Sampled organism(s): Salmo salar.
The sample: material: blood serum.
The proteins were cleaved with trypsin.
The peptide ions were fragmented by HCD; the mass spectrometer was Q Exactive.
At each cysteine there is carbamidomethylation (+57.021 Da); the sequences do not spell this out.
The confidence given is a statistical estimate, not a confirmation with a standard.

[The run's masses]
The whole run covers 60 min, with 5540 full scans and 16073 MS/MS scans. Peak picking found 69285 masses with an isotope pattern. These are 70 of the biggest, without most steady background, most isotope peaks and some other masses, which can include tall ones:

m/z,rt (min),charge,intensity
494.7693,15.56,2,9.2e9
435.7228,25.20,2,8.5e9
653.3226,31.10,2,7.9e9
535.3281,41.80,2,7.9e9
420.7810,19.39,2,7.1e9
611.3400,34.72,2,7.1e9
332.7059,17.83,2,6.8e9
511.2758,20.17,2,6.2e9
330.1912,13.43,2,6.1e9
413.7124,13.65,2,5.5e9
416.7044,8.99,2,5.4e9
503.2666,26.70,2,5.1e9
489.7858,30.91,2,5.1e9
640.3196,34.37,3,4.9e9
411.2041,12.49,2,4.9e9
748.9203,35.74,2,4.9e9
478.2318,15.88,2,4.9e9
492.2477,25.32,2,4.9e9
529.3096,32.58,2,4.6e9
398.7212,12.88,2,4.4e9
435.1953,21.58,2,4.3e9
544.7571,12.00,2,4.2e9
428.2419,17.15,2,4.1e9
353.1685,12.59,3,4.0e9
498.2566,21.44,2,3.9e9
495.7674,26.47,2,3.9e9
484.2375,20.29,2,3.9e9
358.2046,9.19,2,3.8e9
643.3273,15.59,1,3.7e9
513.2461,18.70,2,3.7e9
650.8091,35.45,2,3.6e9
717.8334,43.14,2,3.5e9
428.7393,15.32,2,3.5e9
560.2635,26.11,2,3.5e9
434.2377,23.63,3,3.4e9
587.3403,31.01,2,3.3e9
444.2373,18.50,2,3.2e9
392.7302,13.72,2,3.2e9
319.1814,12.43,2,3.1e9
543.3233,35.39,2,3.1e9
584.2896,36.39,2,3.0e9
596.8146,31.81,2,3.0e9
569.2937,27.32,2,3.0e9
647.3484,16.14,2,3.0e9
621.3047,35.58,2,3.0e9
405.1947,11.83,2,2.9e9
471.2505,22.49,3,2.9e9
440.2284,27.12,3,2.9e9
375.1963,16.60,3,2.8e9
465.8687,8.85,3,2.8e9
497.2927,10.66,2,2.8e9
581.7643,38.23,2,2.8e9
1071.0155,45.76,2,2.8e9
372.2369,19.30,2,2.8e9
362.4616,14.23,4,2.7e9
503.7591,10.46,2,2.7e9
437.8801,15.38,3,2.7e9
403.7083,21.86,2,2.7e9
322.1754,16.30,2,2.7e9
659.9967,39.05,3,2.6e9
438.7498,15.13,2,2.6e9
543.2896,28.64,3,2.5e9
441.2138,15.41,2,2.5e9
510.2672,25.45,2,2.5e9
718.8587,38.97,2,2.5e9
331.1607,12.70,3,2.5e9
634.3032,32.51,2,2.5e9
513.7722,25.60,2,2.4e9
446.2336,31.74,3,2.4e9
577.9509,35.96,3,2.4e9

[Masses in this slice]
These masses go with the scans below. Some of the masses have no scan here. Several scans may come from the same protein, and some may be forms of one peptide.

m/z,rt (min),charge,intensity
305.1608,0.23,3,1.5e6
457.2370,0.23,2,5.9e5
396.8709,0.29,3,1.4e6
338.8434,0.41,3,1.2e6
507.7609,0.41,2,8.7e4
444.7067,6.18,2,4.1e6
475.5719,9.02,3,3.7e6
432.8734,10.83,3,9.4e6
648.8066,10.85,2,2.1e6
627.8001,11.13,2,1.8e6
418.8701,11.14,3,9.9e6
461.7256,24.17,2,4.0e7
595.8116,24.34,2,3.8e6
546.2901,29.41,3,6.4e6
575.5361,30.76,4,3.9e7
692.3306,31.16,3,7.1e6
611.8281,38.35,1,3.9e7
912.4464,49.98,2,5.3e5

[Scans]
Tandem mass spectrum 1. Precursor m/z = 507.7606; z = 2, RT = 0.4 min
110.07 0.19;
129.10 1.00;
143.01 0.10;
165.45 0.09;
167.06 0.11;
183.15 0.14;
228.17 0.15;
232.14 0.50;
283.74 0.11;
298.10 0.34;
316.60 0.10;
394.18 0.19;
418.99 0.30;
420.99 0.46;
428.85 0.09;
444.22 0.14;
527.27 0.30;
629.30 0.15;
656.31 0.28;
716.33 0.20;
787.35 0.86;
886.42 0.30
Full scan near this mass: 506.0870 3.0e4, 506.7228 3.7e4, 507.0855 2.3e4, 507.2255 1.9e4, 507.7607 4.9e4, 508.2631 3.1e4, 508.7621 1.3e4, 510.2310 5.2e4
Annotated peaks: y4 527.27, y5 +E 656.31, y6 +M 787.35, y6^2 394.18, y7 +V 886.42, b2 +KV 228.17, immonium H 110.07
Potential peptides:
#1 KVMEHNTR - 0.99
Source protein: Cystein proteinase inhibitor protein salarin (salarin, Q70SU8)

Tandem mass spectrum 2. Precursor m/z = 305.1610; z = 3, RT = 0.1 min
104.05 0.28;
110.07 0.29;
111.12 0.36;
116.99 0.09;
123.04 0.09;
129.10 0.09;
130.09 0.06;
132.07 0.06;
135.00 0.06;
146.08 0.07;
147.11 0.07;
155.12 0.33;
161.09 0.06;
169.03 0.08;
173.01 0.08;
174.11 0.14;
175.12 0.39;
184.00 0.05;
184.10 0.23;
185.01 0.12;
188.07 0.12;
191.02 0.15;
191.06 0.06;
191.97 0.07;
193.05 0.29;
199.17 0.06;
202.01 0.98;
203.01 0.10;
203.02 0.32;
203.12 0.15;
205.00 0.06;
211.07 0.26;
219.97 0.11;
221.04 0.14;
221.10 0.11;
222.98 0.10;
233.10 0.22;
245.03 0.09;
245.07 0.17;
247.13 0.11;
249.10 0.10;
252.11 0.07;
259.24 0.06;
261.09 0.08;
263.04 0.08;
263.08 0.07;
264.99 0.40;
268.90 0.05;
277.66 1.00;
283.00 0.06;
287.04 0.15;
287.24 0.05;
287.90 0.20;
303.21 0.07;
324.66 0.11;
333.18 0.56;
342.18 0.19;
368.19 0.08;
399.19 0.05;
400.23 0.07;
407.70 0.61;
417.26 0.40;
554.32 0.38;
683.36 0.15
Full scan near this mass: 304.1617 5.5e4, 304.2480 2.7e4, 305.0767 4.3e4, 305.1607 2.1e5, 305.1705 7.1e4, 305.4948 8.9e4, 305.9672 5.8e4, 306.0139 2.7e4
Annotated peaks: y1 +R 175.12, y2 +K 303.21, y3 +N 417.26, y4 +H 554.32, y4^2 277.66, y5 +E 683.36, y5^2 342.18, y6^2 +M 407.70, y3-NH3 400.23, y5-H2O^2 333.18, y6-NH3^2 399.19, a2 203.12, immonium M 104.05, immonium H 110.07
Potential peptides:
#1 VMEHNKR - 0.99
Source protein: Cystein proteinase inhibitor protein salarin (salarin, Q70SU8)

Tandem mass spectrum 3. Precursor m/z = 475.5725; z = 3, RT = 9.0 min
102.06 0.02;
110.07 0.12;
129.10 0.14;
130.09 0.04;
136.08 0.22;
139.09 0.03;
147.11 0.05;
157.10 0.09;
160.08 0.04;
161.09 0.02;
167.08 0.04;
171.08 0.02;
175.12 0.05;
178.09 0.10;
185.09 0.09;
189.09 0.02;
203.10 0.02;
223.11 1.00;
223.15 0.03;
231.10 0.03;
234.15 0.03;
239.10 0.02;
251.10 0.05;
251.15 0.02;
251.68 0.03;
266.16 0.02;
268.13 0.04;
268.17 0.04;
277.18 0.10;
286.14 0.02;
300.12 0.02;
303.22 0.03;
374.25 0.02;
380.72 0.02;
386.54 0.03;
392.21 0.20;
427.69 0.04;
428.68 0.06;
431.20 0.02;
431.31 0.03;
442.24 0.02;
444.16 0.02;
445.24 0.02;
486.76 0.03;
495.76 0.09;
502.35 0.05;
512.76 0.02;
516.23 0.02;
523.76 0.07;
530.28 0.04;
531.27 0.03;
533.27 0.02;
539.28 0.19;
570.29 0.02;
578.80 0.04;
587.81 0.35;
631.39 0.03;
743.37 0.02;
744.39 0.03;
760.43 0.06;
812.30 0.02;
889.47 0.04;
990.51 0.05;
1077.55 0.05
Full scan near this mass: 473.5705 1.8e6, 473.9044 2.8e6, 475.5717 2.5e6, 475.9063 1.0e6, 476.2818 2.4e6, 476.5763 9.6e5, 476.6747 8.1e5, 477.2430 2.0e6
Annotated peaks: y1 +K 147.11, y2 +R 303.22, y3 +K 431.31, y4 +A 502.35, y4^2 251.68, y5 +E 631.39, y6 +E 760.43, y6^2 380.72, y7 +E 889.47, y7^2 445.24, y8 +T 990.51, y8^2 495.76, y9 +S 1077.55, y9^2 539.28, y10^2 +P 587.81, y10^3 392.21, b2 +SY 251.10, y1-H2O 129.10, y1-NH3 130.09, y8-H2O^2 486.76, y9-H2O^2 530.28, y10-H2O^2 578.80, a2 223.11, internal PS-CO 157.10, internal ST-CO 161.09, internal PS-H2O 167.08, internal ST-H2O 171.08, internal PS 185.09, internal ST 189.09, internal TE-CO 203.10, internal TE 231.10, internal PST-H2O 268.13, internal PST 286.14, immonium E 102.06, immonium Y 136.08
Potential peptides:
#1 SYPSTEEEAKRK - 0.99
Source protein: Cystein proteinase inhibitor protein salarin (salarin, Q70SU8)

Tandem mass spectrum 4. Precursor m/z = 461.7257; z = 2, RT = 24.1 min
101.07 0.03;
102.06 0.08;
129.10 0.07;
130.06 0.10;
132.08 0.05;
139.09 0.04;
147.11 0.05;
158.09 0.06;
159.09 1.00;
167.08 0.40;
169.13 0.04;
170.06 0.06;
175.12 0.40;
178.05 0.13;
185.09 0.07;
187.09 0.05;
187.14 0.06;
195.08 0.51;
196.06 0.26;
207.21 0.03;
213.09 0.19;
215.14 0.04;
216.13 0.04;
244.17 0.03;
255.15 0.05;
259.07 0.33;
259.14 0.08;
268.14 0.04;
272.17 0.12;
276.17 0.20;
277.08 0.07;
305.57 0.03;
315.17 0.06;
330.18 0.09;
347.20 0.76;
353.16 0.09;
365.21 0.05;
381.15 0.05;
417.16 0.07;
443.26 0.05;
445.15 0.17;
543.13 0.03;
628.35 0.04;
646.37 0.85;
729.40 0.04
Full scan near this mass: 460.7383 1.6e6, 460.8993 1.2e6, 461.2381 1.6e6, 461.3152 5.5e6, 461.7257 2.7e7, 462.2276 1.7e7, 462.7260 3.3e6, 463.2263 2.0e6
Annotated peaks: y1 +R 175.12, y2 +T 276.17, y3 +A 347.20, y5 +WL 646.37, b2 +EM[+15.9949] 277.08, y1-NH3 158.09, y2-NH3 259.14, y3-NH3 330.18, y4-NH3 443.26, y5-H2O 628.35, y5-NH3^2 315.17, y6-CH4SO 729.40, b2-CH4SO 213.09, b2-H2O 259.07, b3-H2O 445.15, a1 102.06, immonium W 159.09
Potential peptides:
#1 EM[+15.9949]WLATR - 0.98
Source protein: Cystein proteinase inhibitor protein salarin (salarin, Q70SU8)

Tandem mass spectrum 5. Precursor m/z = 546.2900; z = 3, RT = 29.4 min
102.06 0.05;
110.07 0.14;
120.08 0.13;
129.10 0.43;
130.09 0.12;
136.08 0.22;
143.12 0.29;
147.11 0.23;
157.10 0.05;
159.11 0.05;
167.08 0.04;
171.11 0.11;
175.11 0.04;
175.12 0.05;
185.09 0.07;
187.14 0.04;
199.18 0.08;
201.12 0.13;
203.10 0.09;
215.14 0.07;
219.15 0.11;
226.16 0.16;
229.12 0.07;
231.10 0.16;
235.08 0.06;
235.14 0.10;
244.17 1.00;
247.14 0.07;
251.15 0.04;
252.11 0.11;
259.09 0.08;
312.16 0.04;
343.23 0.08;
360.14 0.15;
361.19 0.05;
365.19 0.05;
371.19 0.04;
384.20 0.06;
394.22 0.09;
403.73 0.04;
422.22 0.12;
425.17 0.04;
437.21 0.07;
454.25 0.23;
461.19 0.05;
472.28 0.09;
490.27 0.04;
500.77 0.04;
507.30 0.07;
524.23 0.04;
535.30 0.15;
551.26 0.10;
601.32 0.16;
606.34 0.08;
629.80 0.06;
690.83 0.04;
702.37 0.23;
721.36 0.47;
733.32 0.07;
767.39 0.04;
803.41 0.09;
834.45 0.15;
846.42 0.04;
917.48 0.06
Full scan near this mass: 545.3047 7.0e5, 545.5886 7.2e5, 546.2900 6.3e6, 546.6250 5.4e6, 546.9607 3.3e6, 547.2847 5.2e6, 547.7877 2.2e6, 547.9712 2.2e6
Annotated peaks: y1 +K 147.11, y2 +P 244.17, y3 +V 343.23, y4 +E 472.28, y5 +E 601.32, y6 +T 702.37, y7 +T 803.41, b2 +AV 171.11, b4 +NH 422.22, b5 +L 535.30, b6 +A 606.34, b7 +D 721.36, b7^2 361.19, b8 +L 834.45, y1-H2O 129.10, y1-NH3 130.09, y2-H2O 226.16, b9-H2O 917.48, a2 143.12, a4 394.22, a5 507.30, internal TT-CO 175.11, internal TT-H2O 185.09, internal LT-CO 187.14, internal DL-CO 201.12, internal TT 203.10, internal LT 215.14, internal DL 229.12, internal TE 231.10, internal HL 251.15, internal NH 252.11, internal EE 259.09, internal TEE 360.14, internal NHL 365.19, internal HLAD 437.21, internal TTEE 461.19, immonium E 102.06, immonium H 110.07
Potential peptides:
#1 AVNHLADLTTEEVPK - 0.99
Source protein: Cystein proteinase inhibitor protein salarin (salarin, Q70SU8)

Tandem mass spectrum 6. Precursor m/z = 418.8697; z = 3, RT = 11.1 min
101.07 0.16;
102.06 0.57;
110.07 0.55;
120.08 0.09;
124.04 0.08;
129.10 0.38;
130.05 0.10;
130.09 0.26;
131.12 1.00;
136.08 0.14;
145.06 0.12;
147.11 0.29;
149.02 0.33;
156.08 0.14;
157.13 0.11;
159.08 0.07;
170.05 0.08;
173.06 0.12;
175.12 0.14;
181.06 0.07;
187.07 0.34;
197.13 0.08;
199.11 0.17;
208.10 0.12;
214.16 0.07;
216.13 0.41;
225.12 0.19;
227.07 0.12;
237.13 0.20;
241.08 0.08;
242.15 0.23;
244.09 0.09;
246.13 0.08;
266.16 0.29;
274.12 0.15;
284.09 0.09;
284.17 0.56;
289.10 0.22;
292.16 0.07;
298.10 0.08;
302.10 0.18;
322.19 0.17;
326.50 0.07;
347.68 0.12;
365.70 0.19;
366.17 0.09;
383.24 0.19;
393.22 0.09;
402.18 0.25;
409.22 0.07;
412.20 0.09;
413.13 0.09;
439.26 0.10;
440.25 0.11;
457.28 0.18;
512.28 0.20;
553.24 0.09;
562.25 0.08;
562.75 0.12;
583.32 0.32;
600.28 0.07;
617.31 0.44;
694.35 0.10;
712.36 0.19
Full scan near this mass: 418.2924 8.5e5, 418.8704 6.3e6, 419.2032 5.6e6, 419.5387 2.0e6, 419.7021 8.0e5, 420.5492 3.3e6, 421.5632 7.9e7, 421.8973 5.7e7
Annotated peaks: y1 +K 147.11, y2 +H 284.17, y3 +V 383.24, y4 +E 512.28, y5 +A 583.32, y5^2 292.16, y6 +E 712.36, b2 +LQ 242.15, y1-H2O 129.10, y1-NH3 130.09, y2-H2O 266.16, y6-H2O 694.35, y6-H2O^2 347.68, y7-H2O^2 412.20, y10-H2O^2 562.25, y10-NH3^2 562.75, b2-NH3 225.12, a2 214.16, internal DGE-H2O 284.09, internal DGE 302.10, internal EVH 366.17, immonium Q 101.07, immonium E 102.06, immonium H 110.07
Potential peptides:
#1 LQDGEEAEVHK - 0.99
Source protein: Cystein proteinase inhibitor protein salarin (salarin, Q70SU8)

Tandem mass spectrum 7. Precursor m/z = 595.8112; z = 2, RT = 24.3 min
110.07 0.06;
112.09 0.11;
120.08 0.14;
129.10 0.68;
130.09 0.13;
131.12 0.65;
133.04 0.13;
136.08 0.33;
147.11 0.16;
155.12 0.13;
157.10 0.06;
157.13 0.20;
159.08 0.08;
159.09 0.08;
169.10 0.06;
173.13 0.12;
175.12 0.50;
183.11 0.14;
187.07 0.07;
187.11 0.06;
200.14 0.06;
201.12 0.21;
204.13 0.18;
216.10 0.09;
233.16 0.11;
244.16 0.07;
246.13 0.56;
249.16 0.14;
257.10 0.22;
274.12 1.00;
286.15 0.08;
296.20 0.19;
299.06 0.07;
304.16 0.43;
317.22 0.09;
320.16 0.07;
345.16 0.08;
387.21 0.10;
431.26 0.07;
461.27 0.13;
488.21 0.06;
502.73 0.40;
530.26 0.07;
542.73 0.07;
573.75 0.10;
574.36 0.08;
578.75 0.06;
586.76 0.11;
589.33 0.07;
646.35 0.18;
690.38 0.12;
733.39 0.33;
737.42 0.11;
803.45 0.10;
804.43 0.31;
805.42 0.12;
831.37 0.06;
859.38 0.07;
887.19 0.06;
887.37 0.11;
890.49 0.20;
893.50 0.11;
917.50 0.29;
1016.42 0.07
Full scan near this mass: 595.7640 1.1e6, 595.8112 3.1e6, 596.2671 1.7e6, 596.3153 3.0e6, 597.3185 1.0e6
Annotated peaks: y1 +K 147.11, y2 +G 204.13, y3 +I 317.22, y4 +N 431.26, y6 +GT 589.33, y7 +G 646.35, y8 +S 733.39, y9 +A 804.43, y10 +L 917.50, b2 +LC 274.12, b3 +L 387.21, y1-H2O 129.10, y1-NH3 130.09, y2-NH3 187.11, a2 246.13, internal ASG 216.10, internal CLA 345.16, immonium C(cam) 133.04
Potential peptides:
#1 LCLASGGTNIGK - 0.99
Source protein: Beta-defensin-3 (DEFB3, A0A6H0YC07)

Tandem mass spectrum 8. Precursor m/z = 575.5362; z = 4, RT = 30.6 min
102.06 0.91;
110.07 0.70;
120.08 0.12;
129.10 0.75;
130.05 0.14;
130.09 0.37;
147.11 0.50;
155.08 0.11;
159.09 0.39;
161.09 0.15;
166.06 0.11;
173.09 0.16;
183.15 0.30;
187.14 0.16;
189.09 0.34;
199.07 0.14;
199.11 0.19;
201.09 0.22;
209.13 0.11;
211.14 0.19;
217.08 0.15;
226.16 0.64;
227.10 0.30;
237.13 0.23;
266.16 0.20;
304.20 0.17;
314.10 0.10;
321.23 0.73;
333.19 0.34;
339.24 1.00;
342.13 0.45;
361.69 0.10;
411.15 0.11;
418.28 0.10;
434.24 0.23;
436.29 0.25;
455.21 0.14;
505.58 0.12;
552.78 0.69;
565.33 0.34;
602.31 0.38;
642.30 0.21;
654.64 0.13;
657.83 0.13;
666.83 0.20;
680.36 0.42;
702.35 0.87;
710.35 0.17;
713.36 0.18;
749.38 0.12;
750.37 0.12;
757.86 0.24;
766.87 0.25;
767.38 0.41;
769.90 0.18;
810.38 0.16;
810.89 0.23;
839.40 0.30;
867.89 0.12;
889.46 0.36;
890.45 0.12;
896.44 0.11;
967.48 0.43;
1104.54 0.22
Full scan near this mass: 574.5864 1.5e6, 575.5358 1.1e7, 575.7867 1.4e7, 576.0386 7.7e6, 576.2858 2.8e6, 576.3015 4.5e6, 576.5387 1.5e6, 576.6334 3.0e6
Annotated peaks: y1 +K 147.11, y2 +W 333.19, y3 +T 434.24, y5 +FE 710.35, y6 +E 839.40, y8 +HK 1104.54, y8^2 552.78, y9^2 +V 602.31, y11^2 +AE 702.35, y12^2 +E 766.87, y13^2 +S 810.38, b2 +KP 226.16, b3 +L 339.24, b4 +P 436.29, b5 +E 565.33, b6 +D 680.36, b8 +SE 896.44, y1-H2O 129.10, y1-NH3 130.09, y12-H2O^2 757.86, b2-NH3 209.13, b3-H2O 321.23, b4-H2O 418.28, b7-H2O 749.38, b7-NH3 750.37, b12-H2O^2 657.83, internal EA-CO 173.09, internal PL-CO 183.15, internal SE-CO 189.09, internal SE-H2O 199.07, internal PE-CO 199.11, internal EA 201.09, internal PL 211.14, internal SE 217.08, internal PE 227.10, internal VH 237.13, internal HK 266.16, internal PED 342.13, internal LPED 455.21, immonium E 102.06, immonium H 110.07, immonium F 120.08, immonium W 159.09, y13^2 isotope 810.89
Potential peptides:
#1 KPLPEDSEAEVHKEFETWK - 0.99
Source protein: Cystein proteinase inhibitor protein salarin (salarin, Q70SU8)

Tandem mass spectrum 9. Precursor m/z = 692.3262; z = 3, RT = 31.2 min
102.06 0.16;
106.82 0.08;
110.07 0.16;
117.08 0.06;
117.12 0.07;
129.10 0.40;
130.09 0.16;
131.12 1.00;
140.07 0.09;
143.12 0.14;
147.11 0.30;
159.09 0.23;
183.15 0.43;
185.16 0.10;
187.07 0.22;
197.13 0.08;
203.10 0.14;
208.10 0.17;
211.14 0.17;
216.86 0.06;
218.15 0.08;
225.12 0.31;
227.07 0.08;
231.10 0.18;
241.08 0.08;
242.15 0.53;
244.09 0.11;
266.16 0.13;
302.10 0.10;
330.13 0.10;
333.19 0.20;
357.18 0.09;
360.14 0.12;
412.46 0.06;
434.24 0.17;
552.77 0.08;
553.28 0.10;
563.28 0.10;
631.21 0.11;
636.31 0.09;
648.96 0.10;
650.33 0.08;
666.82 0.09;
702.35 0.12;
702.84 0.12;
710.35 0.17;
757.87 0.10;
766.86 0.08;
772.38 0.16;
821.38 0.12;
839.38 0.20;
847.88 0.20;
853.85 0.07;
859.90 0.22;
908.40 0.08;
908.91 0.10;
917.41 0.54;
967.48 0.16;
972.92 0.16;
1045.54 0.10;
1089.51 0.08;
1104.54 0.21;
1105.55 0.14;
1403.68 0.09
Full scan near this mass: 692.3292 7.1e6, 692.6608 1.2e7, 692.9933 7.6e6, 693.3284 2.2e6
Relative to scan 6, this peptide measures about 820.37 Da heavier. Shared peaks include scan 6's b2 and y1. Shifted by that mass, divided by the ion's charge: that scan's y2 to 1104.54 (y8 here), y5 to 1403.68 (y11 here), y5^2 to 702.35 (y11^2 here).
Annotated peaks: y1 +K 147.11, y2 +W 333.19, y3 +T 434.24, y4 +E 563.28, y5 +F 710.35, y6 +E 839.38, y7 +K 967.48, y8 +H 1104.54, y8^2 552.77, y10^2 +EV 666.82, y11 +A 1403.68, y11^2 702.35, y12^2 +E 766.86, y14^2 +GE 859.90, y15^2 +D 917.41, b2 +LQ 242.15, b3 +D 357.18, b14^2 821.38, y1-H2O 129.10, y1-NH3 130.09, y12-H2O^2 757.87, y15-H2O^2 908.40, y15-NH3^2 908.91, y16-NH3^2 972.92, b2-NH3 225.12, internal GE 187.07, internal ET-CO 203.10, internal ET 231.10, internal QD 244.09, internal HK 266.16, internal DGE 302.10, internal EEA 330.13, immonium E 102.06, immonium H 110.07, immonium W 159.09
Potential peptides:
#1 LQDGEEAEVHKEFETWK - 0.99
Source protein: Cystein proteinase inhibitor protein salarin (salarin, Q70SU8)

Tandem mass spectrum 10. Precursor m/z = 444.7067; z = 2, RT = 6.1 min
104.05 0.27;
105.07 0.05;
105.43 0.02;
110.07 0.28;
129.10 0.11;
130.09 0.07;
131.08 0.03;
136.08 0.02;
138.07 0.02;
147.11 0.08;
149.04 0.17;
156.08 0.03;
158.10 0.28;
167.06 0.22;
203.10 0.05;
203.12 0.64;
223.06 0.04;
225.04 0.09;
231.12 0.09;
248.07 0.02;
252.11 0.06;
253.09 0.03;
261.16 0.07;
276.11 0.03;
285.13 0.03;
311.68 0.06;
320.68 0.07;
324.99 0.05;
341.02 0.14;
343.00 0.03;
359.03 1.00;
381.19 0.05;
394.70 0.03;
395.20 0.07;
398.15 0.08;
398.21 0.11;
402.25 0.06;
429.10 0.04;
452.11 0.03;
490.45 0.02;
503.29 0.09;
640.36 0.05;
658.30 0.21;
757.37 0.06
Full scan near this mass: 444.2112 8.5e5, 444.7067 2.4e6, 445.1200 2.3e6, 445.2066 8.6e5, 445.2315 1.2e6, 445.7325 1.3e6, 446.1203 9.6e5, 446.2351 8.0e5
Annotated peaks: y1 +K 147.11, y2 +N 261.16, y3 +H 398.21, y5 +ME 658.30, y6 +V 757.37, b2 +MV 231.12, y1-H2O 129.10, y1-NH3 130.09, y3-NH3 381.19, a2 203.12, internal MEH 398.15, immonium M 104.05, immonium H 110.07
Potential peptides:
#1 MVMEHNK - 0.99
Source protein: Cystein proteinase inhibitor protein salarin (salarin, Q70SU8)

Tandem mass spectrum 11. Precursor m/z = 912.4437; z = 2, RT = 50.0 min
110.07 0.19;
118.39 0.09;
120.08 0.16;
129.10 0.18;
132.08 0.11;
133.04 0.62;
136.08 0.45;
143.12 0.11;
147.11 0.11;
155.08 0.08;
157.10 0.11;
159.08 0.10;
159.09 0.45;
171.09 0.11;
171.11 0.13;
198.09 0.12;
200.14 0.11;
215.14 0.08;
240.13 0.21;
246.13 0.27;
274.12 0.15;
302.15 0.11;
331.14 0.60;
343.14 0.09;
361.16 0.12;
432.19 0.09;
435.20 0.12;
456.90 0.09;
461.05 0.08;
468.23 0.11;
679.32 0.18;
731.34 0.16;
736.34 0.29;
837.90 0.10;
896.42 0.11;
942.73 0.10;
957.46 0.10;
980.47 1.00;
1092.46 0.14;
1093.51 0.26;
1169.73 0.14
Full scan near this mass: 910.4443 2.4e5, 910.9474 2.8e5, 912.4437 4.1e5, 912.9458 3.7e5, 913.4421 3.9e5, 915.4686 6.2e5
Annotated peaks: y1 +K 147.11, y4 +GCA 435.20, y6 +PF 679.32, y7 +G 736.34, y9 +PF 980.47, b2 +AV 171.11, b3 +C 331.14, b7 731.34, y1-H2O 129.10, y2-H2O 200.14, y3-NH3 361.16, a2 143.12, internal PFG 302.15, immonium F 120.08, immonium C(cam) 133.04
Potential peptides:
#1 AVCLSAELPFGPFGCAK - 0.99
Source protein: Beta-defensin-4 (defb4, A0A3G9EY37)

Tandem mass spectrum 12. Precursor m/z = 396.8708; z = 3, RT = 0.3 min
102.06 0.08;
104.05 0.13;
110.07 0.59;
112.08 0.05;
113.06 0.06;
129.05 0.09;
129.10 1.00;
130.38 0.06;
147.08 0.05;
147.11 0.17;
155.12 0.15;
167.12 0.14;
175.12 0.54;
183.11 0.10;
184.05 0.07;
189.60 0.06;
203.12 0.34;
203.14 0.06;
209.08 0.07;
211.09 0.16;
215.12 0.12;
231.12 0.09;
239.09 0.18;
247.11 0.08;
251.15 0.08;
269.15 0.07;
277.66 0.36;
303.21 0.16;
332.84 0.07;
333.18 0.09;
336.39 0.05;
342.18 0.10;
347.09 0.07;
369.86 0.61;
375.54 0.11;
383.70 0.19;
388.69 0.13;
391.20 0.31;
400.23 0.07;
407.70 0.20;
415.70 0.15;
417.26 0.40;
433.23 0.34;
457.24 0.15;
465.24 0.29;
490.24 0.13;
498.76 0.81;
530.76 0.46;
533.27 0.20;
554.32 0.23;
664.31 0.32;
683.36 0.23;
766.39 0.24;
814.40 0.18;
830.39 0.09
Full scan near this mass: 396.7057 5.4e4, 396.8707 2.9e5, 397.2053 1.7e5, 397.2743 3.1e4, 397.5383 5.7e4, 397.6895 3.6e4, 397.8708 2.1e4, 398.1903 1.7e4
Against scan 2, the neutral mass is about 275.13 Da heavier. Shared peaks include that scan's y1, y2, y3, y4, y4^2, y5 and y5^2.
Annotated peaks: y1 +R 175.12, y2 +K 303.21, y3 +N 417.26, y4 +H 554.32, y4^2 277.66, y5 +E 683.36, y5^2 342.18, y6 +M[+15.9949] 830.39, y6^2 415.70, y7^2 +V 465.24, y8^2 +M 530.76, y3-NH3 400.23, y4-NH3^2 269.15, y5-H2O^2 333.18, y6-CH4SO 766.39, y6-CH4SO^2 383.70, y7-CH4SO^2 433.23, y8-CH4SO^2 498.76, precursor-CH4SO^3 375.54, precursor-NH3^3 391.20, immonium E 102.06, immonium M 104.05, immonium H 110.07
Potential peptides:
#1 KMVM[+15.9949]EHNKR - 0.65
#2 KM[+15.9949]VMEHNKR - 0.35
Source protein: Cystein proteinase inhibitor protein salarin (salarin, Q70SU8)

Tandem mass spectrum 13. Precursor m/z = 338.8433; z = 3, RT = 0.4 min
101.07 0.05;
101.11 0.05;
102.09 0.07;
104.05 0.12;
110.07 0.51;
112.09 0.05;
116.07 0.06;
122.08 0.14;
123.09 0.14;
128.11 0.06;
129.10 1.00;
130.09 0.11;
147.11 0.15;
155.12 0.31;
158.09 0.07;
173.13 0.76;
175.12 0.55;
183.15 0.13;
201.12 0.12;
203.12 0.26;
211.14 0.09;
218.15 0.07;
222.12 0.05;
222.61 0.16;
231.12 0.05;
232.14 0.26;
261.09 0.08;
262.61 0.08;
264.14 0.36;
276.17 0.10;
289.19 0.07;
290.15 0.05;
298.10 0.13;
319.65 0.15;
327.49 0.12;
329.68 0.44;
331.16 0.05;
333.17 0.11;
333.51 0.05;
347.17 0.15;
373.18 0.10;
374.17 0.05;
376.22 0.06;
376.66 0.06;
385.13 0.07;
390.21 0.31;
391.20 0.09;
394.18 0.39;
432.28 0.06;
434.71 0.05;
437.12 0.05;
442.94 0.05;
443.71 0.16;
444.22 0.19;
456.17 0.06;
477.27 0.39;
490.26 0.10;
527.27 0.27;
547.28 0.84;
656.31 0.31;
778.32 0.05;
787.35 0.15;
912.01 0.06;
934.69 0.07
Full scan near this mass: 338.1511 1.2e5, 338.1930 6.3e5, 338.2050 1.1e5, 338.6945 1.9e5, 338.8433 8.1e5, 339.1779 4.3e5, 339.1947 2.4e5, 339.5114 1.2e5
Same neutral mass as scan 1, in a different charge state and at about the same time. Shared peaks include scan 1's y4, y5, y6 and y6^2.
Annotated peaks: y1 +R 175.12, y2 +T 276.17, y3 +N 390.21, y4 +H 527.27, y4^2 264.14, y5 +E 656.31, y6 +M 787.35, y6^2 394.18, y7^2 +V 443.71, y1-NH3 158.09, y3-NH3 373.18, y5-H2O^2 319.65, y7-H2O^2 434.71, b2-NH3 211.14, a1 101.11, precursor-NH3^3 333.17, immonium M 104.05, immonium H 110.07, immonium R-NH3 112.09
Potential peptides:
#1 KVMEHNTR - 0.99
Source protein: Cystein proteinase inhibitor protein salarin (salarin, Q70SU8)

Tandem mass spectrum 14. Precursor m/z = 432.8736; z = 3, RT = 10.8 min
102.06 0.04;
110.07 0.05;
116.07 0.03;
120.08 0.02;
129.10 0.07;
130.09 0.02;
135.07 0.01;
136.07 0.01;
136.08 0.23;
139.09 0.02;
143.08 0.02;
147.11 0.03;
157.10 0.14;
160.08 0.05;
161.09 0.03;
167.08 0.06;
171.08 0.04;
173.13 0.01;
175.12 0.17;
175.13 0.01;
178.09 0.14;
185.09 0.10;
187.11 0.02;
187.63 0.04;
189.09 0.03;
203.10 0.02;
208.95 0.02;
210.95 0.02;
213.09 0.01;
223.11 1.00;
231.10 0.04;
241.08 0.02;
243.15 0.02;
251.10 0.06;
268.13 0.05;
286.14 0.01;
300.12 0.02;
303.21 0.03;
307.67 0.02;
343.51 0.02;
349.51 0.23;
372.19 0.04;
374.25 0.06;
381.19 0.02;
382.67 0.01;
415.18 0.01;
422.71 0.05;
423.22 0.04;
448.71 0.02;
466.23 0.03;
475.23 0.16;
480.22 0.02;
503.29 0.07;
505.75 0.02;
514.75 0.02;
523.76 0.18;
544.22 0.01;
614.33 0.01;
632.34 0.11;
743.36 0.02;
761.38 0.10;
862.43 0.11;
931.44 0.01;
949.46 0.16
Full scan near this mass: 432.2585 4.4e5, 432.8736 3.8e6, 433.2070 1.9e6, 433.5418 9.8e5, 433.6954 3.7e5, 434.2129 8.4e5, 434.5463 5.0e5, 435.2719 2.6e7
Relative to scan 3, the neutral mass is about 128.10 Da lighter. The peaks in common include that scan's b2. Shifted by that mass, divided by the ion's charge: that scan's y2 to 175.12 (y1 here), y3 to 303.21 (y2 here), y4 to 374.25 (y3 here), y4^2 to 187.63 (y3^2 here), y5 to 503.29 (y4 here).
Annotated peaks: y1 +R 175.12, y2 +K 303.21, y3 +A 374.25, y3^2 187.63, y4 +E 503.29, y5 +E 632.34, y6 +E 761.38, y6^2 381.19, y7 +T 862.43, y8 +S 949.46, y8^2 475.23, y9^2 +P 523.76, y9^3 349.51, b2 +SY 251.10, y4-H2O^2 243.15, y5-H2O 614.33, y5-H2O^2 307.67, y6-H2O 743.36, y6-H2O^2 372.19, y7-H2O^2 422.71, y8-H2O 931.44, y8-H2O^2 466.23, y9-H2O^2 514.75, a2 223.11, internal PS-CO 157.10, internal ST-CO 161.09, internal PS-H2O 167.08, internal ST-H2O 171.08, internal PS 185.09, internal ST 189.09, internal TE-CO 203.10, internal TE-H2O 213.09, internal TE 231.10, internal PST-H2O 268.13, internal PST 286.14, internal PSTEE 544.22, immonium E 102.06, immonium Y 136.08
Potential peptides:
#1 SYPSTEEEAKR - 0.99
Source protein: Cystein proteinase inhibitor protein salarin (salarin, Q70SU8)

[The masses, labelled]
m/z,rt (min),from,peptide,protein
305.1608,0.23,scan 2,VMEHNKR,salarin
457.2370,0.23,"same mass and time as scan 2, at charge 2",VMEHNKR,salarin
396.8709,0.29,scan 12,KMVM[+15.9949]EHNKR (site uncertain),salarin
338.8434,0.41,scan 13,KVMEHNTR,salarin
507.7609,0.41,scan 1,KVMEHNTR,salarin
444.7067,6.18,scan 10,MVMEHNK,salarin
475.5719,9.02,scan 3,SYPSTEEEAKRK,salarin
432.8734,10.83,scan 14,SYPSTEEEAKR,salarin
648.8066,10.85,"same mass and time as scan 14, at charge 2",SYPSTEEEAKR,salarin
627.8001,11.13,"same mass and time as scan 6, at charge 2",LQDGEEAEVHK,salarin
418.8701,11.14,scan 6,LQDGEEAEVHK,salarin
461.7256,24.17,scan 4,EM[+15.9949]WLATR,salarin
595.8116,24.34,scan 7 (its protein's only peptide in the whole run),LCLASGGTNIGK,DEFB3 (rests on one peptide)
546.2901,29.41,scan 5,AVNHLADLTTEEVPK,salarin
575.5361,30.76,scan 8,KPLPEDSEAEVHKEFETWK,salarin
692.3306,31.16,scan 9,LQDGEEAEVHKEFETWK,salarin
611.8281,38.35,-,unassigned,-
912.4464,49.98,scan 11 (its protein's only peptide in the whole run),AVCLSAELPFGPFGCAK,defb4 (rests on one peptide)

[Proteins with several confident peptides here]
- Scans 1, 2, 3, 4, 5, 6, 8, 9, 10, 12, 13 and 14: 11 peptides of Cystein proteinase inhibitor protein salarin (salarin, Q70SU8). These scans cover residues 20-38, 44-62, 64-71, 82-96, 144-150, 262-278 and 303-311 of its 342 residues.